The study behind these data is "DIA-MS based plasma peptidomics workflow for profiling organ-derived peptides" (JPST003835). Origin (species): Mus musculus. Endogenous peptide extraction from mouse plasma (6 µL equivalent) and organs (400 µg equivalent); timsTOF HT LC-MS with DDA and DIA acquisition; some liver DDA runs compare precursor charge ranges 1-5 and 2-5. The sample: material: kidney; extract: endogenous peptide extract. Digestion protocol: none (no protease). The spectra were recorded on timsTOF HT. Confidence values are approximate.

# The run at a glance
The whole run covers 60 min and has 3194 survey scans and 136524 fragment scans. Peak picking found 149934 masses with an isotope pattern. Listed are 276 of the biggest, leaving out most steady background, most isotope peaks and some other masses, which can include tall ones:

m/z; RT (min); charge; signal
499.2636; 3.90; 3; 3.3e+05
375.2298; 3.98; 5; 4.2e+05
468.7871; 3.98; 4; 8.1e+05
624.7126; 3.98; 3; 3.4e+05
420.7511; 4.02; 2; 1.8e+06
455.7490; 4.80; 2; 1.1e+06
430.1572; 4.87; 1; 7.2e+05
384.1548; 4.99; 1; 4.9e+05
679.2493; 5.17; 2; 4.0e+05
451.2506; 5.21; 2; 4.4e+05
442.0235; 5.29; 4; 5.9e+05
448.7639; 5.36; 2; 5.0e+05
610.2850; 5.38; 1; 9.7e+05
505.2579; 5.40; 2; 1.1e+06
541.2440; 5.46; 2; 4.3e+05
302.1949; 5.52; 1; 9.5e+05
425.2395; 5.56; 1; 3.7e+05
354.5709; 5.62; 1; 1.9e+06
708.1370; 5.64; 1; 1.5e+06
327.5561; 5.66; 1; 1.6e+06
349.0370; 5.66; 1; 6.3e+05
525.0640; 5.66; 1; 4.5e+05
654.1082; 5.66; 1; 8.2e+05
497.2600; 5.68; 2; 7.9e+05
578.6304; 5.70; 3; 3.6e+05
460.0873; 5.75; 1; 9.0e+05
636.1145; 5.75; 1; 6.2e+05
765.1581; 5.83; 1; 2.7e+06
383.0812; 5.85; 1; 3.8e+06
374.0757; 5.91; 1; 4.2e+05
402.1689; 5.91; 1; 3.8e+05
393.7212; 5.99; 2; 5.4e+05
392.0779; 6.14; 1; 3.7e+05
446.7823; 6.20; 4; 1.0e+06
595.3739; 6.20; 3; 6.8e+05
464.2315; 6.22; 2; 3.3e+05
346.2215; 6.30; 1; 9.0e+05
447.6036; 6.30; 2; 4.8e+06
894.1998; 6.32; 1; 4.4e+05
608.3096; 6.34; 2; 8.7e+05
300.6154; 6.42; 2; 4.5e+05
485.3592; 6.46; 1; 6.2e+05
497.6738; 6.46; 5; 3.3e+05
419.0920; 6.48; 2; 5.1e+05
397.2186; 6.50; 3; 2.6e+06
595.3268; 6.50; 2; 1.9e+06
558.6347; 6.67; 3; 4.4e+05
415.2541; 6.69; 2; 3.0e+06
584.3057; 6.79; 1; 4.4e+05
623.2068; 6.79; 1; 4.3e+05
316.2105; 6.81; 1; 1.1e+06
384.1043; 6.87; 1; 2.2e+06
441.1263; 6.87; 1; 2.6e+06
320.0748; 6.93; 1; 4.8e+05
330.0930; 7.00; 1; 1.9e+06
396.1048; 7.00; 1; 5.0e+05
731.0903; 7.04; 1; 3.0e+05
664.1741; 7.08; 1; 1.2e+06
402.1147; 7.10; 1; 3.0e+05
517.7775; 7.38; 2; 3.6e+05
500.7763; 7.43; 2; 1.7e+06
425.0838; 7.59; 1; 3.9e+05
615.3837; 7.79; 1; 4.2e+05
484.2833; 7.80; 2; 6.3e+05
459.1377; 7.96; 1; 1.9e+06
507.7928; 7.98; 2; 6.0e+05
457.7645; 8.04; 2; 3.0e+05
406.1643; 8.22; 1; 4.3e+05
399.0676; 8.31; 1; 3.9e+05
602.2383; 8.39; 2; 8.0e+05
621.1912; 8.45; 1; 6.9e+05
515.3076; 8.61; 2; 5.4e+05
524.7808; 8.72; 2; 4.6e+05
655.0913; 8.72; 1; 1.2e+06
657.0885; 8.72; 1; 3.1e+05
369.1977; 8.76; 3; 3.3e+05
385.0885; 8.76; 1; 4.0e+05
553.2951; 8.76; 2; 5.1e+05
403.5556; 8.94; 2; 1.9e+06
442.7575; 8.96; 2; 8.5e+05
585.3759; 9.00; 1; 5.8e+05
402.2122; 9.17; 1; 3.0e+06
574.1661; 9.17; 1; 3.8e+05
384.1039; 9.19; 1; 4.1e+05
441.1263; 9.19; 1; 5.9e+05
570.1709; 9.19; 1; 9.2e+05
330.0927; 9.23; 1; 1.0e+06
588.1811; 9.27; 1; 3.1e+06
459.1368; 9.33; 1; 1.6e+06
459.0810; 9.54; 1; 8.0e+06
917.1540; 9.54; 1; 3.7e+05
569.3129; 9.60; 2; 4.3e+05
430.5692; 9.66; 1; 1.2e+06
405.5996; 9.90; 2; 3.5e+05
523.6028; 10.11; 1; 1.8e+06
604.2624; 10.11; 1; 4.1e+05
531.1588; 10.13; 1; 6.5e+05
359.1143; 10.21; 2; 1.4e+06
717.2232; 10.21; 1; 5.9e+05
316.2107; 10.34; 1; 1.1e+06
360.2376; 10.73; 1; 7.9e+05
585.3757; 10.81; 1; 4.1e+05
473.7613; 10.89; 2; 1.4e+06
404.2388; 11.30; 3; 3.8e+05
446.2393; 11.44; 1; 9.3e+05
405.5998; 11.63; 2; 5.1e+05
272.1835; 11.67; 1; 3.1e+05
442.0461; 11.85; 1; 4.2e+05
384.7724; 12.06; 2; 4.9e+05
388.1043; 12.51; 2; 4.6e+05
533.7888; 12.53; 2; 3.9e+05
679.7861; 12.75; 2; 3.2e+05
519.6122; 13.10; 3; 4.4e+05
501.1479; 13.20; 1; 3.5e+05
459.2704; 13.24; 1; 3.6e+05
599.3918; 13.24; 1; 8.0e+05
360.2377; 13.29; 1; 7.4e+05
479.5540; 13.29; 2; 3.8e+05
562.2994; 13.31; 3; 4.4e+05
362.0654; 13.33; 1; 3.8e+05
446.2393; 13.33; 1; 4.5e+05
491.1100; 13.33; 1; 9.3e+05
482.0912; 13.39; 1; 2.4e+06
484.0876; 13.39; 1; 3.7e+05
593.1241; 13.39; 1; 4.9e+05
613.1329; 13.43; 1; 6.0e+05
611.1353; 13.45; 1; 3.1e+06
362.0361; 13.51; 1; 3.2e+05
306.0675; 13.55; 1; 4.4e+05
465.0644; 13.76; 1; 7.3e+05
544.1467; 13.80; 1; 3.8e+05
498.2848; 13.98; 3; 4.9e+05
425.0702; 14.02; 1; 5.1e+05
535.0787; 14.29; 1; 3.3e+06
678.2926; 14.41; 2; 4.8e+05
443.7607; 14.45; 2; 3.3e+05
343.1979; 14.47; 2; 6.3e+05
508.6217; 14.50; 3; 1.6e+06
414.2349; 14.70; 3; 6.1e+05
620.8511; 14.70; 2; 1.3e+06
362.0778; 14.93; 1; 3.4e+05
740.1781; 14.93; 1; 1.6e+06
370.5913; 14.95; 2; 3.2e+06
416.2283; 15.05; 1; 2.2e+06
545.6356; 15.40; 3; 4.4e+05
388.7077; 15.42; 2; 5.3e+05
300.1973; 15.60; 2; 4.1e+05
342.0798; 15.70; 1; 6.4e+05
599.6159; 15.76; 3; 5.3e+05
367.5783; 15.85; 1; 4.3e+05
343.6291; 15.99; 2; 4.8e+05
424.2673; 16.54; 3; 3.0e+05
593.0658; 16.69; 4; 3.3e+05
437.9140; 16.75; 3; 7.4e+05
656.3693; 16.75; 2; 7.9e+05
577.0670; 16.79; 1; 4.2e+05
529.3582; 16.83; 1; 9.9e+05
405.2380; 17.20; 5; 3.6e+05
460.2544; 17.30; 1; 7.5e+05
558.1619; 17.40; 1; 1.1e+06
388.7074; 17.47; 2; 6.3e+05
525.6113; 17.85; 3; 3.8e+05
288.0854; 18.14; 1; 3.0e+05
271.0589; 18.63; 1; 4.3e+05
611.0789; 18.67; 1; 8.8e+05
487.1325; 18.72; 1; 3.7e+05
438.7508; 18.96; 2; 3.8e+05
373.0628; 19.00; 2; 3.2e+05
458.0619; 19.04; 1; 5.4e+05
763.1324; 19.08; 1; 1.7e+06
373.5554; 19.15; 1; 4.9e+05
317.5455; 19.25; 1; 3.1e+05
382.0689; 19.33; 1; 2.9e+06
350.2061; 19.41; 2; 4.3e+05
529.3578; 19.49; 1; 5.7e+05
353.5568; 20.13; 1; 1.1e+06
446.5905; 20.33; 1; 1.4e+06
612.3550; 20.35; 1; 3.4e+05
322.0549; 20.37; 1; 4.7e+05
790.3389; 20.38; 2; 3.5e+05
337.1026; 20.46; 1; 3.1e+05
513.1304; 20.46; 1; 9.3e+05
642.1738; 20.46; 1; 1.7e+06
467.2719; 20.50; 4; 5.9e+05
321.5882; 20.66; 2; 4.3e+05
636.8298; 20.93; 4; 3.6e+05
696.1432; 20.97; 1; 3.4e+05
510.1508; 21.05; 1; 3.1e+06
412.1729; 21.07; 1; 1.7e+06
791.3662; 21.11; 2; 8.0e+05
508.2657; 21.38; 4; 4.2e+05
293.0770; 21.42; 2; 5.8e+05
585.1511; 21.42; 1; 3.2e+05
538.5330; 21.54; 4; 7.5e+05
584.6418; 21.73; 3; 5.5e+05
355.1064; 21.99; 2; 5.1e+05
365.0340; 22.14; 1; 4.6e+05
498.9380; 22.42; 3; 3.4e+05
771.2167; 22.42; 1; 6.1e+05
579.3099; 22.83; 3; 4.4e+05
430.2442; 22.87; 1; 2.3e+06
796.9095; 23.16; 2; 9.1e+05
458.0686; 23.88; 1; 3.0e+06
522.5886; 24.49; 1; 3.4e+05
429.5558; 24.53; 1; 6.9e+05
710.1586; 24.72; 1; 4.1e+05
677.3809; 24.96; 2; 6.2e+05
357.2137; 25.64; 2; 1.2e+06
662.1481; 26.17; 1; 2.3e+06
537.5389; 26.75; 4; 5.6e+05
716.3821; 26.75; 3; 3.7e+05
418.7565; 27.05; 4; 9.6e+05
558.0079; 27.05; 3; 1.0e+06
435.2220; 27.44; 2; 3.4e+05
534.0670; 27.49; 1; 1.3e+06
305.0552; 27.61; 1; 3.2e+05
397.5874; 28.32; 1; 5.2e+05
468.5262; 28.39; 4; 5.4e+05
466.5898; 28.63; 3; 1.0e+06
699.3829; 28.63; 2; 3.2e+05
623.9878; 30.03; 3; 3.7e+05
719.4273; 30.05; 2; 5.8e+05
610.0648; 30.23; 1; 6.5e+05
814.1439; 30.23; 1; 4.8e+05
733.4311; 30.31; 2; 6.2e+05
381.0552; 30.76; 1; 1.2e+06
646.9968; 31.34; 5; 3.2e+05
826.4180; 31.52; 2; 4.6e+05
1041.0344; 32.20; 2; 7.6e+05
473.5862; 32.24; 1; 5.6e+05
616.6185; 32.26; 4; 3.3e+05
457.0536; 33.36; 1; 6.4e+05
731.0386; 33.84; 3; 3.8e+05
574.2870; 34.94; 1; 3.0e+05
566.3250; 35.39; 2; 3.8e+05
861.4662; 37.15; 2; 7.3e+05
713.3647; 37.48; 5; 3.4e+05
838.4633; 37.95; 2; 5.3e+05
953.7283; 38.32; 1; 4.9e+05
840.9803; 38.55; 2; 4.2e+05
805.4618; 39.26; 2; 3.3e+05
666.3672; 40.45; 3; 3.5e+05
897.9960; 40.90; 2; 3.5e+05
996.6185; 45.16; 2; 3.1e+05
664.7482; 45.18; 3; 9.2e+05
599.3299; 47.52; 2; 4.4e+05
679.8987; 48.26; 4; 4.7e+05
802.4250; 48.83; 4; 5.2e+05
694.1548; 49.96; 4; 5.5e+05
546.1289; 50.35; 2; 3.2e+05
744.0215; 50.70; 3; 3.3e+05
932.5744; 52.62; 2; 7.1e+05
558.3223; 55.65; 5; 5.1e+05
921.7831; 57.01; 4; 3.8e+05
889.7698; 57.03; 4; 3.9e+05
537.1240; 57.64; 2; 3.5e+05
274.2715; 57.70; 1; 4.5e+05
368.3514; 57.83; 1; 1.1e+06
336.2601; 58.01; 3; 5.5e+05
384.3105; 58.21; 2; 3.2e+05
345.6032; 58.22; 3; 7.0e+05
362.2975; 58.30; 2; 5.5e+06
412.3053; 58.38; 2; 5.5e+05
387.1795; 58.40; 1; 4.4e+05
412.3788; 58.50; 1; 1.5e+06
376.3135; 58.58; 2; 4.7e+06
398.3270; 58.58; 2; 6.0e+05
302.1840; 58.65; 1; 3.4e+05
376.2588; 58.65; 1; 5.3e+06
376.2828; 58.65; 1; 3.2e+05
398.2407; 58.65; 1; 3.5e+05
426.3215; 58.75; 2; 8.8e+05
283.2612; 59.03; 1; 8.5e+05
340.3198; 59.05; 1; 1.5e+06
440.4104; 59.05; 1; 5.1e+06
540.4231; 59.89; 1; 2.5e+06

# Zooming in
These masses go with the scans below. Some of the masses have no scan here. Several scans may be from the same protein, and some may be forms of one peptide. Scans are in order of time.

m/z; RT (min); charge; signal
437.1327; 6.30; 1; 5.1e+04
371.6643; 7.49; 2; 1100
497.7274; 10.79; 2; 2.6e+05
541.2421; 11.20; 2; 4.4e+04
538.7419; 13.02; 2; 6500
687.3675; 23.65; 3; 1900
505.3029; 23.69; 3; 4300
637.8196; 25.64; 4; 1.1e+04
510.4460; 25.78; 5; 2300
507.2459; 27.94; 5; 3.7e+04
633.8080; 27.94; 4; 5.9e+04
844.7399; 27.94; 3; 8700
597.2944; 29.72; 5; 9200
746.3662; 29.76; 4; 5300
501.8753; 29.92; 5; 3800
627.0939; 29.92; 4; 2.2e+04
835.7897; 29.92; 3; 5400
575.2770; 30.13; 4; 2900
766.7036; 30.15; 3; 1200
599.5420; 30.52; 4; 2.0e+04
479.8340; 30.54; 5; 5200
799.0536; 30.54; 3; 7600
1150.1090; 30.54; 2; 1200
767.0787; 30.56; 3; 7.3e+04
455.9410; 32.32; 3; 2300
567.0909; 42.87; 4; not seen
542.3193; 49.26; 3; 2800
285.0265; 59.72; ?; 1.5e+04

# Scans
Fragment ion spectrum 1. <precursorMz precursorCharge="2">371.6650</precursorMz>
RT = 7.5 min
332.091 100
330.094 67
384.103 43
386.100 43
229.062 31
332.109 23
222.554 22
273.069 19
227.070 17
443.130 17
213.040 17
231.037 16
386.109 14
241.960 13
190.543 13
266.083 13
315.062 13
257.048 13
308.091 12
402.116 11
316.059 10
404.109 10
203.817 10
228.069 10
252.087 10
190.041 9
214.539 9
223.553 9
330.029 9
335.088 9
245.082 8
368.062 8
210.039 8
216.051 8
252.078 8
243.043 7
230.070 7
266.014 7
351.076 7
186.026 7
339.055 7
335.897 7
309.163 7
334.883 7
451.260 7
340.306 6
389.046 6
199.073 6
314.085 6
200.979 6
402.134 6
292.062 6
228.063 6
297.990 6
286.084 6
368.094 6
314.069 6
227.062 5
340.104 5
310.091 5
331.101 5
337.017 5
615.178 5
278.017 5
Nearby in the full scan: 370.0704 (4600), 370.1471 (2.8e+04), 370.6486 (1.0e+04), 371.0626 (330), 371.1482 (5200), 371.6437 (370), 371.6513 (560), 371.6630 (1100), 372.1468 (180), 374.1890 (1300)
Best match: no confident match

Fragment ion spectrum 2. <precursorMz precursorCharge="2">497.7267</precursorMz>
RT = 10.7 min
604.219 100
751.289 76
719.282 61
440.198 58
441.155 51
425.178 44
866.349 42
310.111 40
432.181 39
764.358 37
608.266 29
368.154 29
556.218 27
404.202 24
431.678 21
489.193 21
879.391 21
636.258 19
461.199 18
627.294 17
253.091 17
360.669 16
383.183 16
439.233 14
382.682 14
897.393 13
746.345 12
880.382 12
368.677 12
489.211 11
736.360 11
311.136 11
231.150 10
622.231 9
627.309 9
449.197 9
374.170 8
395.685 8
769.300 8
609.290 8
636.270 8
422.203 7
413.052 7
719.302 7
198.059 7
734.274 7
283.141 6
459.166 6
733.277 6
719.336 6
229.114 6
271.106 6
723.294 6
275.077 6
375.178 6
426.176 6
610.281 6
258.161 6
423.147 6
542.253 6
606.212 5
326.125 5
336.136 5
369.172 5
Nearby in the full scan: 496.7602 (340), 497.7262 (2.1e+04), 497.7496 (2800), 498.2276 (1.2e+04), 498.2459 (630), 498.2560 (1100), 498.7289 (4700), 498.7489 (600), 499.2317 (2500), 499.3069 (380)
Best match: KFYMGHDP [near certain, 99%]
Identified fragments: y(3) 368.15; y(4) 425.18; y(5) 556.22; y(6) 719.28; y(7) 866.35; b(3) 439.23; b(5) 627.29; b(6) 764.36; b(6)^2+ 382.68; b(7) 879.39; b(7)^2+ 440.20; b(2)-H2O 258.16; b(3)-NH3 422.20; b(5)-H2O 609.29; b(6)-H2O 746.35; b(6)-NH3^2+ 374.17; b(7)-NH3^2+ 431.68; a(6) 736.36; precursor-NH3^2+ 489.21; internal MGH 326.13; internal MGHD 441.16; internal YMGH 489.19

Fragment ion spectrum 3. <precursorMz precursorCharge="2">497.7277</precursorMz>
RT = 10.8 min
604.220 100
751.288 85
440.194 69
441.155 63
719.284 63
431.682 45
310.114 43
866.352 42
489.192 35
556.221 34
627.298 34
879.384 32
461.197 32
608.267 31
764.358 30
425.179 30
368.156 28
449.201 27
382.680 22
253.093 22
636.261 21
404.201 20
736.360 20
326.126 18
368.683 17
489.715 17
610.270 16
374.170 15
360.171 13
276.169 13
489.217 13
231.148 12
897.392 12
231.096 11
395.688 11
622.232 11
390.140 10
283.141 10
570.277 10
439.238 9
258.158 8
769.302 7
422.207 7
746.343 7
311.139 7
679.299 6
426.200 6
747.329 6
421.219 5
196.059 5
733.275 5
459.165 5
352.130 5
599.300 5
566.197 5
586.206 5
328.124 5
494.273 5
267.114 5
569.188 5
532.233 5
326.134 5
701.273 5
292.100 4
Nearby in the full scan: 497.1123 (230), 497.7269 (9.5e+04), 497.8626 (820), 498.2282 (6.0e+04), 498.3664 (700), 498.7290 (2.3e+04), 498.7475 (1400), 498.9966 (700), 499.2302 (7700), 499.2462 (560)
The same precursor as scan 2 and at about the same time. Shared peaks include that scan's b(6)^2+, b(7), b(7)^2+, y(3), y(4), y(5), y(6) and y(7).
Best match: KFYMGHDP [near certain, 99%]
Identified fragments: y(2) 231.10; y(3) 368.16; y(4) 425.18; y(5) 556.22; y(6) 719.28; y(7) 866.35; b(2) 276.17; b(3) 439.24; b(4) 570.28; b(5) 627.30; b(6) 764.36; b(6)^2+ 382.68; b(7) 879.38; b(7)^2+ 440.19; y(6)-H2O 701.27; b(2)-H2O 258.16; b(3)-H2O 421.22; b(3)-NH3 422.21; b(5)-NH3 610.27; b(6)-H2O 746.34; b(6)-NH3 747.33; b(6)-NH3^2+ 374.17; b(7)-NH3^2+ 431.68; a(5) 599.30; a(6) 736.36; precursor-NH3^2+ 489.22; internal HD 253.09; internal GHD 310.11; internal FY 311.14; internal MGH 326.13; internal MGHD 441.16; internal YMGH 489.19

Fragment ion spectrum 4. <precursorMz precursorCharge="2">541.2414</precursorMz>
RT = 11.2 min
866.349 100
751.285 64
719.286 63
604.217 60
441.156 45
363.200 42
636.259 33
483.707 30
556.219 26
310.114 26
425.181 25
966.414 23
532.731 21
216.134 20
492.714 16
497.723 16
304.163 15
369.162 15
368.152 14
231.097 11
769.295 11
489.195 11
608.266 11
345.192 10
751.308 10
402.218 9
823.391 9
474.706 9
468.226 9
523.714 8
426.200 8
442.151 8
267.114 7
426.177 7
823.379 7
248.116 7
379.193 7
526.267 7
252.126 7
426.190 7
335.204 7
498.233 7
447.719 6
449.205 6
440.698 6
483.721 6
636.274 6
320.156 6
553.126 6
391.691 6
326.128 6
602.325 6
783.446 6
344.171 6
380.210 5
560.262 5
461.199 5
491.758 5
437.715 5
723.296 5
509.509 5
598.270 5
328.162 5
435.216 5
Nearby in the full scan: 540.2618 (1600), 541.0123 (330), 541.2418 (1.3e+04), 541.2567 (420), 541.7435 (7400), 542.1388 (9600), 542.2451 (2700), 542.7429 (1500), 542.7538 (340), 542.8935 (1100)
Relative to scan 3, the neutral mass is about 87.03 Da heavier. The peaks in common include that scan's y(2), y(3), y(4), y(5), y(6) and y(7). Shifted by that mass, divided by the ion's charge: scan 3's b(2) to 363.20 (b(3) here), b(3) to 526.27 (b(4) here), b(6)^2+ to 426.20 (b(7)^2+ here), b(7) to 966.41 (b(8) here), b(7)^2+ to 483.71 (b(8)^2+ here).
Best match: SKFYMGHDP [near certain, 99%]
Identified fragments: y(2) 231.10; y(3) 368.15; y(4) 425.18; y(5) 556.22; y(6) 719.29; y(7) 866.35; y(8)^2+ 497.72; b(2) 216.13; b(3) 363.20; b(4) 526.27; b(7)^2+ 426.20; b(8) 966.41; b(8)^2+ 483.71; b(3)-H2O 345.19; b(5)-H2O^2+ 320.16; b(8)-H2O^2+ 474.71; a(3) 335.20; precursor-NH3^2+ 532.73; internal GHD 310.11; internal MGH 326.13; internal MGHD 441.16; internal YMGH 489.20

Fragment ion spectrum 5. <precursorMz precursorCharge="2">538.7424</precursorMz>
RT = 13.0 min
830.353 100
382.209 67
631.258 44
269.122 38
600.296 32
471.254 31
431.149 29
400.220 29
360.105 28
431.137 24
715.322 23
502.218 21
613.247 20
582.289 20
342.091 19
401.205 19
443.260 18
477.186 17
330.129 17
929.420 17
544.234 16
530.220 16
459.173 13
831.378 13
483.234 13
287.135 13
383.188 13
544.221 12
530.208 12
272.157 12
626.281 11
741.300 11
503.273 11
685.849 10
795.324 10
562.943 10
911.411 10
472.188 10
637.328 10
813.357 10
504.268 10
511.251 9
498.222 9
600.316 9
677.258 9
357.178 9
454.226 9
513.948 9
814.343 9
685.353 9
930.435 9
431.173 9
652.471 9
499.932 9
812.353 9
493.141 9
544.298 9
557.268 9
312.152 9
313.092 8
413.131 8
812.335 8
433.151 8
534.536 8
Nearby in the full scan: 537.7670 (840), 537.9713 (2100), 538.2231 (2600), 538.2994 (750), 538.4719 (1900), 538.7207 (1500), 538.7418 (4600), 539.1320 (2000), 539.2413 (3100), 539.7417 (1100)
Best match: AQSLAEDDVE [near certain, 98%]
Identified fragments: y(4) 477.19; y(6) 677.26; b(3) 287.14; b(4) 400.22; b(5) 471.25; b(6) 600.30; b(7) 715.32; b(8) 830.35; b(9) 929.42; y(4)-H2O 459.17; b(3)-H2O 269.12; b(4)-H2O 382.21; b(4)-NH3 383.19; b(5)-NH3 454.23; b(6)-H2O 582.29; b(8)-H2O 812.34; b(9)-H2O 911.41; a(5) 443.26; precursor-NH3^2+ 530.22; internal DDV 330.13; internal EDD-H2O 342.09; internal EDD 360.11; internal SLAE 401.21; internal AEDD 431.14

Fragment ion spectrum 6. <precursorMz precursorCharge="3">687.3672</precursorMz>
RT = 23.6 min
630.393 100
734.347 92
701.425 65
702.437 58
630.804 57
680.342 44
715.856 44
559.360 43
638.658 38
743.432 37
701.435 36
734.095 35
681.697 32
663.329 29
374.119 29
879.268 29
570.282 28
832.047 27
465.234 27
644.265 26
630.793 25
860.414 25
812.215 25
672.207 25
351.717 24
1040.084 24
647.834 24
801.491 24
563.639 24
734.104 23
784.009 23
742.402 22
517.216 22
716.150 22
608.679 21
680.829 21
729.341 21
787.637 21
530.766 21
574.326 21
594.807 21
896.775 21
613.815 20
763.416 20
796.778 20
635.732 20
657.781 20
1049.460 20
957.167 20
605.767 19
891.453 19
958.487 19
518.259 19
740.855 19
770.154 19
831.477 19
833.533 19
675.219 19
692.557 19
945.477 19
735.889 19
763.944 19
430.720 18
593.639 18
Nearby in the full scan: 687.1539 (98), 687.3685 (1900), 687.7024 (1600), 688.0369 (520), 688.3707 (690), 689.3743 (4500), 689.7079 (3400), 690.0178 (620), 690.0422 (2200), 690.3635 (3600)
Best match: DEETVRKAMEAVAAQGKVK [very likely, 90%]
Identified fragments: y(5) 559.36; y(6) 630.39; y(7) 701.44; b(3) 374.12; b(8)^2+ 465.23; b(9)^2+ 530.77; b(11)^2+ 630.79; b(12)^2+ 680.34; b(13)^2+ 715.86; precursor-NH3^3+ 681.70

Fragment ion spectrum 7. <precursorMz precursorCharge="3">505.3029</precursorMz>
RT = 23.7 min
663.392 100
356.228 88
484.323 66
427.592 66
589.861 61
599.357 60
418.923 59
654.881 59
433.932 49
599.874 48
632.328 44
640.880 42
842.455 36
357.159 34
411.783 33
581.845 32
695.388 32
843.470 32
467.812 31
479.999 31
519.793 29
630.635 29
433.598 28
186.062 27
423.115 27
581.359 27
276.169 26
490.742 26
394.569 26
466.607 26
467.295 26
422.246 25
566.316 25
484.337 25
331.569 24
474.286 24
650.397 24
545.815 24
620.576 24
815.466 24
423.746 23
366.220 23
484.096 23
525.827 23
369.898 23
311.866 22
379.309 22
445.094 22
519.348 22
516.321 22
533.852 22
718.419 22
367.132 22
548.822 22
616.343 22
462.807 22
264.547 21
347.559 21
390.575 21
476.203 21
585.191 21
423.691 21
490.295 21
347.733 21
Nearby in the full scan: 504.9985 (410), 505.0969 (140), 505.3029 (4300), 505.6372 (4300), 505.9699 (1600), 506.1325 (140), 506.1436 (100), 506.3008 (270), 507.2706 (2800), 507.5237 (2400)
Best match: KNLKPIKPMQFLG [near certain, 99%]
Identified fragments: b(3) 356.23; b(4) 484.32; b(6)^2+ 347.73; b(7)^2+ 411.78; b(9)^2+ 525.83; b(10)^2+ 589.86; b(11)^2+ 663.39; b(4)-NH3 467.30; b(11)-NH3^2+ 654.88; internal PMQ 357.16; internal PIKPMQ 695.39

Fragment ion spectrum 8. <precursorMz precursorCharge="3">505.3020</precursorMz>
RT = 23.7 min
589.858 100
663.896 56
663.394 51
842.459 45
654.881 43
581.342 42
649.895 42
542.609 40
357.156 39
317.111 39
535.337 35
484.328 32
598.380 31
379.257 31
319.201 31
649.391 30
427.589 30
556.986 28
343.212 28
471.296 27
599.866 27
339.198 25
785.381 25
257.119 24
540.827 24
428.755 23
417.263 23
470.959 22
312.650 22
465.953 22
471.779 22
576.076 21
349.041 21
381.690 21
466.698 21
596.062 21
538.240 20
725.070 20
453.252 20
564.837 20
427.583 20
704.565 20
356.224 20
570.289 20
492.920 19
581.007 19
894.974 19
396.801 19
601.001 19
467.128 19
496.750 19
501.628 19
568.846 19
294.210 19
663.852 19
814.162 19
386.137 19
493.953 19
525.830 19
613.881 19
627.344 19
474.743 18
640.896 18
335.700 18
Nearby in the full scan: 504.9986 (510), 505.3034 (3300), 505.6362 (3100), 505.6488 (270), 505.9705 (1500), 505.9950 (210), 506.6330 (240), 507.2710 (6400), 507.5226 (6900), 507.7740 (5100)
The same precursor as scan 7 and at about the same time. Shared peaks include scan 7's b(4), b(9)^2+, b(10)^2+ and b(11)^2+.
Best match: KNLKPIKPMQFLG [very likely, 90%]
Identified fragments: b(4) 484.33; b(9)^2+ 525.83; b(10)^2+ 589.86; b(11)^2+ 663.39; b(10)-NH3^2+ 581.34; b(11)-NH3^2+ 654.88; b(11)^2+ isotope 663.90

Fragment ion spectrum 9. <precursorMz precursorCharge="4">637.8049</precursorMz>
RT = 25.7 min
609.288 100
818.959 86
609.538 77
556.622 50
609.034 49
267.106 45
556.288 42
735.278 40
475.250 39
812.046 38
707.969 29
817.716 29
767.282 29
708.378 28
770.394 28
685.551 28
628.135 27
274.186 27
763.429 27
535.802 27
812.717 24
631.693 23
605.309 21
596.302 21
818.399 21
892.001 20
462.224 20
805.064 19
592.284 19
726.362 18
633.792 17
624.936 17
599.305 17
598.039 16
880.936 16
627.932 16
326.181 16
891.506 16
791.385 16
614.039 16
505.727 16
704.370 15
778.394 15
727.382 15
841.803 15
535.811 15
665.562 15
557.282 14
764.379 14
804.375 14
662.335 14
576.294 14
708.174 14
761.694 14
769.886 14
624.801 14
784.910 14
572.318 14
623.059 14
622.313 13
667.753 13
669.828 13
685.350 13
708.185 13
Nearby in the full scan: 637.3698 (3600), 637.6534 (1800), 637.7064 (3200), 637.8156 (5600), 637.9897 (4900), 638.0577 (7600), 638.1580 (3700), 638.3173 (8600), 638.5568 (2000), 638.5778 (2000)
Best match: HETETPRPKDFLSKFYM(ox)GHDP [very likely, 90%]
Identified fragments: y(6) 735.28; y(8)^2+ 505.73; y(20)^3+ 804.38; b(2) 267.11; b(10)^2+ 596.30; b(11)^2+ 669.83; b(12)^2+ 726.36; b(13)^2+ 769.89; b(14)^3+ 556.29; b(15)^3+ 605.31; b(14)^3+ isotope 556.62

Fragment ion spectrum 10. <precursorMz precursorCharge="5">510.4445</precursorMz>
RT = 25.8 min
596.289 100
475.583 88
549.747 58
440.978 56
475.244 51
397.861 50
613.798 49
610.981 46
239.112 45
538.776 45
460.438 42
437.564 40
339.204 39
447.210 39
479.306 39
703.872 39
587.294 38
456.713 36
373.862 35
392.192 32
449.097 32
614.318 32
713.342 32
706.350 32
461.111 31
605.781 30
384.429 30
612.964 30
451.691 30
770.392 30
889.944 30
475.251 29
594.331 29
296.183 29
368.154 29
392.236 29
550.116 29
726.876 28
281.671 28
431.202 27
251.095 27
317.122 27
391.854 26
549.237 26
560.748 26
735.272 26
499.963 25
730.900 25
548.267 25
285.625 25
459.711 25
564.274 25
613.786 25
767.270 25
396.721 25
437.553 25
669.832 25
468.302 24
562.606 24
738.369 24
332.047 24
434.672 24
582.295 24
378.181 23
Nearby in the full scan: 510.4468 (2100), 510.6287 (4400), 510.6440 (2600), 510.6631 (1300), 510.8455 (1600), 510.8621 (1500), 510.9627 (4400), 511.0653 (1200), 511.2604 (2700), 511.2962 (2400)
Best match: HETETPRPKDFLSKFYM(ox)GHDP [very likely, 85%]
Identified fragments: y(6) 735.27; y(9)^2+ 549.24; y(10)^2+ 605.78; b(3) 368.15; b(9)^2+ 538.78; b(10)^2+ 596.29; b(10)^3+ 397.86; a(2) 239.11

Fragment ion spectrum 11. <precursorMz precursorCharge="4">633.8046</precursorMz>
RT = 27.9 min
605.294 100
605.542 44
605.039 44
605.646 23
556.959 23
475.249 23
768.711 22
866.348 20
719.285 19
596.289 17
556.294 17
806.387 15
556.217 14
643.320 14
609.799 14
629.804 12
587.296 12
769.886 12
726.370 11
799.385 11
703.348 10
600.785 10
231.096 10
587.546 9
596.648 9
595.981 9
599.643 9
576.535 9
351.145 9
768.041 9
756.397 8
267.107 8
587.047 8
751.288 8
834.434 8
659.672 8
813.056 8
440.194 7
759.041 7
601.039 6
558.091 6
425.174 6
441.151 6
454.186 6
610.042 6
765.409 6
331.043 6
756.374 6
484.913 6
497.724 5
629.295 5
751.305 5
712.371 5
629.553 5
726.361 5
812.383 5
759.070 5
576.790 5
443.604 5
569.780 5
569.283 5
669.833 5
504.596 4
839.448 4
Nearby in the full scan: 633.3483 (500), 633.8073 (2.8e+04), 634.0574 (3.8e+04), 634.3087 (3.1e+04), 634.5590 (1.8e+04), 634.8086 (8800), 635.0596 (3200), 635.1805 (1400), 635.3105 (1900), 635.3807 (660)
Compared with scan 9, this peptide measures about 16.00 Da lighter. The peaks in common include scan 9's b(2), b(10)^2+, b(11)^2+, b(12)^2+, b(13)^2+ and b(14)^3+. Moved by the same mass, divided by the ion's charge: scan 9's y(6) to 719.29, y(8)^2+ to 497.72.
Best match: HETETPRPKDFLSKFYMGHDP [near certain, 99%]
Identified fragments: y(2) 231.10; y(4) 425.17; y(5) 556.22; y(6) 719.29; y(7) 866.35; y(8)^2+ 497.72; b(2) 267.11; b(10)^2+ 596.29; b(11)^2+ 669.83; b(12)^2+ 726.37; b(13)^2+ 769.89; b(14)^3+ 556.29; b(16)^3+ 659.67; b(17)^3+ 703.35; b(19)^3+ 768.04; b(20)^3+ 806.39; y(6)-H2O^2+ 351.15; b(10)-H2O^2+ 587.30; precursor-H2O^4+ 629.30; precursor-NH3^4+ 629.55; precursor-NH3^4+ isotope 629.80

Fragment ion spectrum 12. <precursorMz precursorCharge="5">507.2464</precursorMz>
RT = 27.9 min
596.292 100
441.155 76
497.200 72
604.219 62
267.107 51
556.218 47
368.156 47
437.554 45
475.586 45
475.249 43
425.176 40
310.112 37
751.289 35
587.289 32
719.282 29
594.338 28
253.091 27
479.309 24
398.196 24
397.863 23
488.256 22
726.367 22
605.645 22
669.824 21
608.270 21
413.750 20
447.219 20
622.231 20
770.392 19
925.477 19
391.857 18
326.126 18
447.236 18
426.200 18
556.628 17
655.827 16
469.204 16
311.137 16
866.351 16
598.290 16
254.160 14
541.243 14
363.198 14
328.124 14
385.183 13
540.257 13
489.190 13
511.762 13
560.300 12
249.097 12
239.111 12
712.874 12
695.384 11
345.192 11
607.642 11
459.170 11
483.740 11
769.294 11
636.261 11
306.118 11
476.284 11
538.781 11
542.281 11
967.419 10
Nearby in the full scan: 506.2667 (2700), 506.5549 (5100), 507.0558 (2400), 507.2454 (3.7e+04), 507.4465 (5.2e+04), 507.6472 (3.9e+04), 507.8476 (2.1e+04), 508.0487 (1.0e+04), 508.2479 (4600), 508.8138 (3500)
Same neutral mass as scan 11, in a different charge state and at about the same time. Recurring here: that scan's b(2), b(10)^2+, b(11)^2+, b(12)^2+, y(4), y(5), y(6) and y(7).
Best match: HETETPRPKDFLSKFYMGHDP [near certain, 99%]
Identified fragments: y(4) 425.18; y(5) 556.22; y(6) 719.28; y(7) 866.35; y(9)^2+ 541.24; b(2) 267.11; b(3) 368.16; b(4) 497.20; b(7)^2+ 426.20; b(9)^2+ 538.78; b(10)^2+ 596.29; b(10)^3+ 397.86; b(11)^2+ 669.82; b(12)^2+ 726.37; b(2)-H2O 249.10; b(10)-H2O^2+ 587.29; a(2) 239.11; a(4) 469.20; internal GHD 310.11; internal MGH 326.13; internal MGHD 441.16; internal FLSK 476.28; internal PRPK 479.31; internal YMGH 489.19; internal PRPKD 594.34; b(10)^3+ isotope 398.20

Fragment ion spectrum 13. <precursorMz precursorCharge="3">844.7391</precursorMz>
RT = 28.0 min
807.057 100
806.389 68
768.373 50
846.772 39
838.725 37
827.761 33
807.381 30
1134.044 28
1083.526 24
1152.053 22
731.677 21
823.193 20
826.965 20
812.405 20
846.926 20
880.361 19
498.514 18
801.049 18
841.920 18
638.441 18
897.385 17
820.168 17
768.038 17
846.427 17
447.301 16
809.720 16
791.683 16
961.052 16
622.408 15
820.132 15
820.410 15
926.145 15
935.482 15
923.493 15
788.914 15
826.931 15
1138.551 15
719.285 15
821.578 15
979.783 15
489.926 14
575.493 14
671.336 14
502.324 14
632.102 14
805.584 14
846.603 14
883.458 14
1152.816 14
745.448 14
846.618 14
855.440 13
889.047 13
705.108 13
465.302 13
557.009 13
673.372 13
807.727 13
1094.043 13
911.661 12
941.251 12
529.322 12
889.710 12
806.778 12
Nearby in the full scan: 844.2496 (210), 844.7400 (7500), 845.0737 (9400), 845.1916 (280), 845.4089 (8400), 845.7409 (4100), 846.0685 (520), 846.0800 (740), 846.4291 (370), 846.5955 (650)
Best match: HETETPRPKDFLSKFYMGHDP [toss-up, 60%]
Identified fragments: y(6) 719.29; precursor-H2O^3+ 838.73

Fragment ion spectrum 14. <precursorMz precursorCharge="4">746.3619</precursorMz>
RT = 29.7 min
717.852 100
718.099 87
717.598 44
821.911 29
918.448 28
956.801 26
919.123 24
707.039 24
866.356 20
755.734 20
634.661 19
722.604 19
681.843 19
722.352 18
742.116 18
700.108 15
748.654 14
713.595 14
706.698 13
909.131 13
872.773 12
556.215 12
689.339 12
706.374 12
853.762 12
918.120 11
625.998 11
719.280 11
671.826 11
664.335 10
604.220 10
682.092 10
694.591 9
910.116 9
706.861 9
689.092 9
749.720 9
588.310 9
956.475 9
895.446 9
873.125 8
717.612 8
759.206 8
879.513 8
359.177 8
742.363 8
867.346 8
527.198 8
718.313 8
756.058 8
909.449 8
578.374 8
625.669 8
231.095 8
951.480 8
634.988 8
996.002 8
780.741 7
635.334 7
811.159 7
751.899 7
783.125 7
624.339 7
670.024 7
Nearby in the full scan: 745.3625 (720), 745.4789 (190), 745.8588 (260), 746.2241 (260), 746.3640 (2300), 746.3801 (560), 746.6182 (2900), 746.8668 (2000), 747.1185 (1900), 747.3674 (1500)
Compared with scan 12, the neutral mass is about 450.22 Da heavier. Recurring here: that scan's y(5), y(6) and y(7). Shifted by that mass, divided by the ion's charge: scan 12's b(12)^2+ to 951.48 (b(15)^2+ here).
Best match: RFFHETETPRPKDFLSKFYMGHDP [very likely, 90%]
Identified fragments: y(2) 231.10; y(5) 556.22; y(6) 719.28; y(7) 866.36; y(18)^3+ 722.35; b(4) 588.31; b(5)^2+ 359.18; b(15)^2+ 951.48; b(15)^3+ 634.66; b(17)^3+ 706.37; b(22)^3+ 918.12; b(23)^3+ 956.48; precursor-NH3^4+ 742.12; precursor-NH3^4+ isotope 742.36; b(22)^3+ isotope 918.45; b(23)^3+ isotope 956.80

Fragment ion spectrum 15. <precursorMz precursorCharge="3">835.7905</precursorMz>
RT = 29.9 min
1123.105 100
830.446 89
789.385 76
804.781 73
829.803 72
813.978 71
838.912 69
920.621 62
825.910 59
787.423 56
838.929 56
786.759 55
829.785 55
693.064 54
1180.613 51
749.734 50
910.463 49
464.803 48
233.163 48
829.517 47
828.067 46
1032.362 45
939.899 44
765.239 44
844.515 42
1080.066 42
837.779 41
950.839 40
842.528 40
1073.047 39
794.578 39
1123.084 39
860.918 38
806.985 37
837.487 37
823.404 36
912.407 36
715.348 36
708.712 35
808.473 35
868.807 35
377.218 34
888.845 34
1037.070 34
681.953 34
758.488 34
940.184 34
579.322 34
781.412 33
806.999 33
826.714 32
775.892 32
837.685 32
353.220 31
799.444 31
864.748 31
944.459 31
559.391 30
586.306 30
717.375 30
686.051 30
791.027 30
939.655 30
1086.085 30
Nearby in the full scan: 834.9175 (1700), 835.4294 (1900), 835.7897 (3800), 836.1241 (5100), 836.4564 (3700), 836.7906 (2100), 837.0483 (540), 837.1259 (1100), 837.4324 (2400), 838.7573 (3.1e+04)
Best match: FLGDEETVRKAMEAVAAQGKVKK [very likely, 90%]
Identified fragments: y(5) 559.39; y(7) 758.49; y(8) 829.52; y(9)^2+ 464.80; y(19)^2+ 1037.07; y(21)^2+ 1123.11; y(22)^3+ 786.76; b(14)^2+ 789.39; b(15)^2+ 838.91; y(20)-NH3^2+ 1086.09; a(2) 233.16; precursor-H2O^3+ 829.79

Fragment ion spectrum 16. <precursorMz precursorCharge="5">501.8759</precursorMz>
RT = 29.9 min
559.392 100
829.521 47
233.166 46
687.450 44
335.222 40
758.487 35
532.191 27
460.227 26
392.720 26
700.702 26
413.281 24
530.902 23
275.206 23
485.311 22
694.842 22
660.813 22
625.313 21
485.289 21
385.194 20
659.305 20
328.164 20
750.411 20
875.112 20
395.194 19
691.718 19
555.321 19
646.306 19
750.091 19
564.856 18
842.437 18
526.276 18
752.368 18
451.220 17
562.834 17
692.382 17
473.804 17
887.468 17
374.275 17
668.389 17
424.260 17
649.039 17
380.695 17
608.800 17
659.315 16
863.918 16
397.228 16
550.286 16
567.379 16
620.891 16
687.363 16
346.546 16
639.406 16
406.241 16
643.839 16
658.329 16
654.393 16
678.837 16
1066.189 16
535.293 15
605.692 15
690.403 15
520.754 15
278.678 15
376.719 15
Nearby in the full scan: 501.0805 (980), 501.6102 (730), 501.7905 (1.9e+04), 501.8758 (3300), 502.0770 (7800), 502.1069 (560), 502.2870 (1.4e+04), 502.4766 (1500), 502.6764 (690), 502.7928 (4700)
Same neutral mass as scan 15, at another charge and at about the same time. Shared peaks include scan 15's y(5), y(7) and y(8).
Best match: FLGDEETVRKAMEAVAAQGKVKK [very likely, 90%]
Identified fragments: y(2) 275.21; y(3) 374.28; y(5) 559.39; y(6) 687.45; y(7) 758.49; y(8) 829.52; y(17)^3+ 605.69; y(19)^3+ 691.72; a(2) 233.17

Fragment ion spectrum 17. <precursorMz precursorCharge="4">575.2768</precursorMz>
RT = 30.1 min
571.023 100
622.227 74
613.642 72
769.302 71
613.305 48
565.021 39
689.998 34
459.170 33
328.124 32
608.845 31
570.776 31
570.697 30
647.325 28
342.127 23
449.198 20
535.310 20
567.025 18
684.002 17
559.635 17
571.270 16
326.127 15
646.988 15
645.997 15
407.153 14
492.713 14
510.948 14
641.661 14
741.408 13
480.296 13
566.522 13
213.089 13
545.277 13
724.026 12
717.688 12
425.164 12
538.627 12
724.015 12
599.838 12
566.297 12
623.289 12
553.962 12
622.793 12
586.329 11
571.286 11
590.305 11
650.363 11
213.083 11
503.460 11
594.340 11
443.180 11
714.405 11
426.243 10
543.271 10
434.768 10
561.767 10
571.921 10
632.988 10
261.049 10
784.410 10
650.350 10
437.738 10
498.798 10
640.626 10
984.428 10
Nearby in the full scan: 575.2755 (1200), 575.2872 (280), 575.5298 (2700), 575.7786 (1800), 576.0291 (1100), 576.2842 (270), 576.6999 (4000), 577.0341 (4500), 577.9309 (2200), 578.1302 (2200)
Best match: ETETPRPKDFLSKFYMGHD [near certain, 99%]
Identified fragments: y(3) 328.12; y(4) 459.17; y(5) 622.23; y(6) 769.30; y(7)^2+ 449.20; y(8) 984.43; y(8)^2+ 492.71; y(10)^2+ 622.79; y(15)^3+ 613.31; y(16)^3+ 646.99; y(17)^3+ 690.00; b(14)^3+ 559.64; b(2)-H2O 213.09; b(3)-H2O 342.13; b(4)-H2O 443.18; precursor-H2O^4+ 570.78; precursor-NH3^4+ 571.02; internal MGH 326.13; precursor-NH3^4+ isotope 571.27; y(15)^3+ isotope 613.64; y(16)^3+ isotope 647.33

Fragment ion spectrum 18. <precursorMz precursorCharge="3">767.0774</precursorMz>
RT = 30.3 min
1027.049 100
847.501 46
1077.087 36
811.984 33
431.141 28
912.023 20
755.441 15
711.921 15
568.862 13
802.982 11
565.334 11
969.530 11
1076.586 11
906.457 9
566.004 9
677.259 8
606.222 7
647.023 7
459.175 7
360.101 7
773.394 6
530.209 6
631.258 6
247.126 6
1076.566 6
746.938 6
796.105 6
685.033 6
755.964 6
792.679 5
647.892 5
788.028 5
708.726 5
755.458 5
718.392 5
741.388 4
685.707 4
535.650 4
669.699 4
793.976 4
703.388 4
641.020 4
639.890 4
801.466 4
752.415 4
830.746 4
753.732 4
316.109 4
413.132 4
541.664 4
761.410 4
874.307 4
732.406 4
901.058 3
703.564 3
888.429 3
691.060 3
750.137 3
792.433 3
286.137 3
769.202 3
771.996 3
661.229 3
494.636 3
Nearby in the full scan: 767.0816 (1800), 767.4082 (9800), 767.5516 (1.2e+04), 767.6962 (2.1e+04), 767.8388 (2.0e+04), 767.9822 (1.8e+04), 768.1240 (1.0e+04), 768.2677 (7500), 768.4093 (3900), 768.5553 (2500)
Best match: KLPTISQRIVSAQSLAEDDVE [near certain, 99%]
Identified fragments: y(2) 247.13; y(5) 606.22; y(6) 677.26; b(10)^2+ 568.86; b(12)^2+ 647.89; b(13)^2+ 711.92; b(14)^2+ 755.44; b(15)^2+ 811.98; b(16)^2+ 847.50; b(17)^2+ 912.02; b(18)^2+ 969.53; b(19)^2+ 1027.05; b(20)^2+ 1076.59; y(4)-H2O 459.18; b(14)-NH3^2+ 746.94; b(15)-H2O^2+ 802.98; precursor-NH3^3+ 761.41; internal EDD 360.10; internal AEDD 431.14

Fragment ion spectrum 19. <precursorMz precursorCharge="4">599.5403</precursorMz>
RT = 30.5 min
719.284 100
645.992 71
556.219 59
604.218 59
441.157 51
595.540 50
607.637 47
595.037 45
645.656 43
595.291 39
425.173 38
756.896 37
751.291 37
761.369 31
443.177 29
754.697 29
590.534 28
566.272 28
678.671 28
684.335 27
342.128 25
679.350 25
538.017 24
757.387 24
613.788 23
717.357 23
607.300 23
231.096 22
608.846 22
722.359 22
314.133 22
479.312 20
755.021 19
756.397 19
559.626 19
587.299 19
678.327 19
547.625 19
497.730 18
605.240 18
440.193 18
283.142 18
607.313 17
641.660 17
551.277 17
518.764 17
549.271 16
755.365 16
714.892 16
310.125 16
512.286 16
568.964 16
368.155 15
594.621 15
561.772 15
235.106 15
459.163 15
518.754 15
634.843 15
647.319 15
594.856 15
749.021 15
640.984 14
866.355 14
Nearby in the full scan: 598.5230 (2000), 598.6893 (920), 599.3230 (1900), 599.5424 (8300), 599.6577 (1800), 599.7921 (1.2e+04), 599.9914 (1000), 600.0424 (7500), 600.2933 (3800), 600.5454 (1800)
Against scan 17, this peptide measures about 97.05 Da heavier. Recurring here: scan 17's b(14)^3+. Moved by the same mass, divided by the ion's charge: scan 17's y(3) to 425.17 (y(4) here), y(4) to 556.22 (y(5) here), y(5) to 719.28 (y(6) here), y(6) to 866.36 (y(7) here), y(7)^2+ to 497.73 (y(8)^2+ here).
Best match: ETETPRPKDFLSKFYMGHDP [near certain, 99%]
Identified fragments: y(3) 368.16; y(4) 425.17; y(5) 556.22; y(6) 719.28; y(7) 866.36; y(8)^2+ 497.73; y(16)^3+ 645.66; y(17)^3+ 679.35; b(2) 231.10; b(14)^3+ 559.63; b(18)^3+ 722.36; b(3)-H2O 342.13; b(4)-H2O 443.18; b(9)-H2O^2+ 518.75; b(13)-H2O^2+ 756.40; b(13)-NH3^2+ 756.90; precursor-H2O^4+ 595.04; precursor-NH3^4+ 595.29; internal MGHD 441.16; internal PRPK 479.31; precursor-NH3^4+ isotope 595.54; y(16)^3+ isotope 645.99

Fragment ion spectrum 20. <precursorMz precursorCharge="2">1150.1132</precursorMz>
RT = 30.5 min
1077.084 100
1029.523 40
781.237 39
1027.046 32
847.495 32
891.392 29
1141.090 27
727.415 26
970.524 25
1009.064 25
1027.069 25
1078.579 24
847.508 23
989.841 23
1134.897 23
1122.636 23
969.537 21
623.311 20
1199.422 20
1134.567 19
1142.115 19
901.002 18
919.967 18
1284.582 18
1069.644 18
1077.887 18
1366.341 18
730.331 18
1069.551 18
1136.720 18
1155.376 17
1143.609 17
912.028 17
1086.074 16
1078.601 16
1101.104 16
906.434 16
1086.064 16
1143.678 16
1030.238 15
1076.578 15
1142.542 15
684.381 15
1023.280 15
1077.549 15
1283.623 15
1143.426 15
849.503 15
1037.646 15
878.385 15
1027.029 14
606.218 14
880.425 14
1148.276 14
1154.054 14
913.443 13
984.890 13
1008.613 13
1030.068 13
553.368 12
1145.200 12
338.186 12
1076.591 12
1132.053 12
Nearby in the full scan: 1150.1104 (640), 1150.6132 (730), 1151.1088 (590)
The same neutral mass as scan 18, in a different charge state and at about the same time. Shared peaks include that scan's b(16)^2+, b(17)^2+, b(18)^2+, b(19)^2+, b(20)^2+ and y(5).
Best match: KLPTISQRIVSAQSLAEDDVE [near certain, 99%]
Identified fragments: y(5) 606.22; y(19)^2+ 1029.52; y(20)^2+ 1086.06; b(5) 553.37; b(9) 1037.65; b(10) 1136.72; b(16)^2+ 847.51; b(17)^2+ 912.03; b(18)^2+ 969.54; b(19)^2+ 1027.05; b(20)^2+ 1076.58; y(20)-NH3^2+ 1077.55; precursor-H2O^2+ 1141.09

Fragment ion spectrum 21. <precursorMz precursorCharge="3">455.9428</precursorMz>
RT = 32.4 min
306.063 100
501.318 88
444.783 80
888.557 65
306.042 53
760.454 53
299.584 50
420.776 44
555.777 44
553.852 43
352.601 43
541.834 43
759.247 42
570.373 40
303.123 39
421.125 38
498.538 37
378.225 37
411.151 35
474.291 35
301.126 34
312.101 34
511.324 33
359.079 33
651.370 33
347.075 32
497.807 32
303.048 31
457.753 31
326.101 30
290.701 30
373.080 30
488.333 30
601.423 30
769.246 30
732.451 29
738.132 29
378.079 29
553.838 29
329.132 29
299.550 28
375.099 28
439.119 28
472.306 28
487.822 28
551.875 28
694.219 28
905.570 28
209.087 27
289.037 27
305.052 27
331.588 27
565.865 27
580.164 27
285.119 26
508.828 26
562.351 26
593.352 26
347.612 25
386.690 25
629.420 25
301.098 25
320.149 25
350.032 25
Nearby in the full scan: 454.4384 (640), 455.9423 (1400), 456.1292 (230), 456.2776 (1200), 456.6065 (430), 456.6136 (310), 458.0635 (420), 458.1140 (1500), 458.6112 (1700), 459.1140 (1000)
Best match: unassigned

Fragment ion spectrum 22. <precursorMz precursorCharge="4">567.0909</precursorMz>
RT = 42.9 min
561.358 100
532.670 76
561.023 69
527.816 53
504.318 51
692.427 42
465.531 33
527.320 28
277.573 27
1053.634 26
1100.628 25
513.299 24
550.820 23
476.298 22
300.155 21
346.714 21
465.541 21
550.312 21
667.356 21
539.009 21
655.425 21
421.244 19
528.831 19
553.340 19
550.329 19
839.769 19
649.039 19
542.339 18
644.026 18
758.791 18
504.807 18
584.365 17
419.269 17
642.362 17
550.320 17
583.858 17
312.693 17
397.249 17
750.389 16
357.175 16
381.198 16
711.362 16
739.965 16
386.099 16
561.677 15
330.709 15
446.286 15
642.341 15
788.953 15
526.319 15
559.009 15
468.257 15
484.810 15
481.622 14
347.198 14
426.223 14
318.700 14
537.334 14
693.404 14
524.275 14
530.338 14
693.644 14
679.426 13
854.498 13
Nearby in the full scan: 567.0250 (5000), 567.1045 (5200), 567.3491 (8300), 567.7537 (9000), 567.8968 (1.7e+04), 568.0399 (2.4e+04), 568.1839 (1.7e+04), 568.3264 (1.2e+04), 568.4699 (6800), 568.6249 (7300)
Best match: AKEALKEAVILPIKFPHLFT [very likely, 90%]
Identified fragments: y(6)^2+ 381.20; y(9)^2+ 550.32; b(5) 513.30; b(8)^2+ 421.24; b(10) 1053.63; b(10)^2+ 527.32; b(11)^2+ 583.86; b(6)-NH3^2+ 312.69; b(11)^2+ isotope 584.37

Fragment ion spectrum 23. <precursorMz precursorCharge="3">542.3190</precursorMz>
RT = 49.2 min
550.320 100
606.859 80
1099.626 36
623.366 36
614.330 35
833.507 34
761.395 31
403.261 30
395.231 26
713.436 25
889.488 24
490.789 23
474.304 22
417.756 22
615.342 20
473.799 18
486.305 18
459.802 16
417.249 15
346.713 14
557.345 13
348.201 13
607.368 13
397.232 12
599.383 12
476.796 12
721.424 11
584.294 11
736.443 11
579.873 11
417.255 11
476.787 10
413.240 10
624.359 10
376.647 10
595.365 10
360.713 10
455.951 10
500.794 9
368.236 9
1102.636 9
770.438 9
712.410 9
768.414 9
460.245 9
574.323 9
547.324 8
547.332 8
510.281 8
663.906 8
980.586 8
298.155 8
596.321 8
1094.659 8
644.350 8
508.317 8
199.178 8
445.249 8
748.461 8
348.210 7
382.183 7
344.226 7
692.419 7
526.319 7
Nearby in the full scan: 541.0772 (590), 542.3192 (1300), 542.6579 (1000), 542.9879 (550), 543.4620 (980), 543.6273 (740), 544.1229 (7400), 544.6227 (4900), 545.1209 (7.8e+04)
Best match: EAVILPIKFPHLFT [near certain, 99%]
Identified fragments: y(5) 614.33; y(6) 761.40; y(7) 889.49; y(7)^2+ 445.25; y(9) 1099.63; y(9)^2+ 550.32; y(10)^2+ 606.86; y(13)^2+ 748.46; b(4) 413.24; b(5) 526.32; b(6) 623.37; y(5)-H2O 596.32; b(4)-H2O 395.23; b(5)-H2O 508.32; internal PHL 348.20; internal FPH 382.18; internal PIKF 486.31; internal KFPH 510.28

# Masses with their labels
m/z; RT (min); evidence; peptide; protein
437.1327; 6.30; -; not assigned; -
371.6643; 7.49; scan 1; not assigned; -
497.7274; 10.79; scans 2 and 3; KFYMGHDP; Ndufa6
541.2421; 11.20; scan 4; SKFYMGHDP; Ndufa6
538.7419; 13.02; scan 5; AQSLAEDDVE; Tomm20
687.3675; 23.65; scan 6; DEETVRKAMEAVAAQGKVK; Pgam1
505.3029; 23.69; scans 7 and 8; KNLKPIKPMQFLG; Pgam1
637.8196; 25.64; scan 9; HETETPRPKDFLSKFYM(ox)GHDP; Ndufa6
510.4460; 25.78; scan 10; HETETPRPKDFLSKFYM(ox)GHDP; Ndufa6
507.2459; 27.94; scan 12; HETETPRPKDFLSKFYMGHDP; Ndufa6
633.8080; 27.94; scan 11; HETETPRPKDFLSKFYMGHDP; Ndufa6
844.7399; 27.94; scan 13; HETETPRPKDFLSKFYMGHDP (uncertain); Ndufa6, if the peptide is right
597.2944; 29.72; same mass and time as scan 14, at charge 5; RFFHETETPRPKDFLSKFYMGHDP; Ndufa6
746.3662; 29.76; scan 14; RFFHETETPRPKDFLSKFYMGHDP; Ndufa6
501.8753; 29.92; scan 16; FLGDEETVRKAMEAVAAQGKVKK; Pgam1
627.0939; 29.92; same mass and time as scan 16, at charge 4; FLGDEETVRKAMEAVAAQGKVKK; Pgam1
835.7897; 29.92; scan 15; FLGDEETVRKAMEAVAAQGKVKK; Pgam1
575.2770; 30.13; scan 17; ETETPRPKDFLSKFYMGHD; Ndufa6
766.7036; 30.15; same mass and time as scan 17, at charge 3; ETETPRPKDFLSKFYMGHD; Ndufa6
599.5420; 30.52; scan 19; ETETPRPKDFLSKFYMGHDP; Ndufa6
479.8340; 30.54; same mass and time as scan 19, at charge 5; ETETPRPKDFLSKFYMGHDP; Ndufa6
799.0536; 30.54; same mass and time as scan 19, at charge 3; ETETPRPKDFLSKFYMGHDP; Ndufa6
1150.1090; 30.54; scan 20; KLPTISQRIVSAQSLAEDDVE; Tomm20
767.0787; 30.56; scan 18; KLPTISQRIVSAQSLAEDDVE; Tomm20
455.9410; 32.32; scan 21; not assigned; -
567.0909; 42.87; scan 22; AKEALKEAVILPIKFPHLFT; Vps4a (or a close relative)
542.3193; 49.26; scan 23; EAVILPIKFPHLFT; Vps4a (or a close relative)
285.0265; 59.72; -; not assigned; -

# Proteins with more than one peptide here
- Scans 2, 3, 4, 9, 10, 11, 12, 14, 17 and 19: 6 peptides of NADH dehydrogenase [ubiquinone] 1 alpha subcomplex subunit 6 (Ndufa6, Q9CQZ5). These scans cover residues 108-131 of its 131 residues. Scan 13 may belong here too.
- Scans 5, 18 and 20: 2 peptides of Mitochondrial import receptor subunit TOM20 homolog (Tomm20, Q9DCC8). These scans cover residues 125-145 of its 145 residues.
- Scans 6, 7, 8, 15 and 16: 3 peptides of Phosphoglycerate mutase 1 (Pgam1, Q9DBJ1). These scans cover residues 222-254 of its 254 residues.
- Scans 22 and 23: 2 peptides of Vacuolar protein sorting-associated protein 4A (Vps4a, Q8VEJ9). These scans cover residues 135-154 of its 437 residues. Each could also come from a close relative.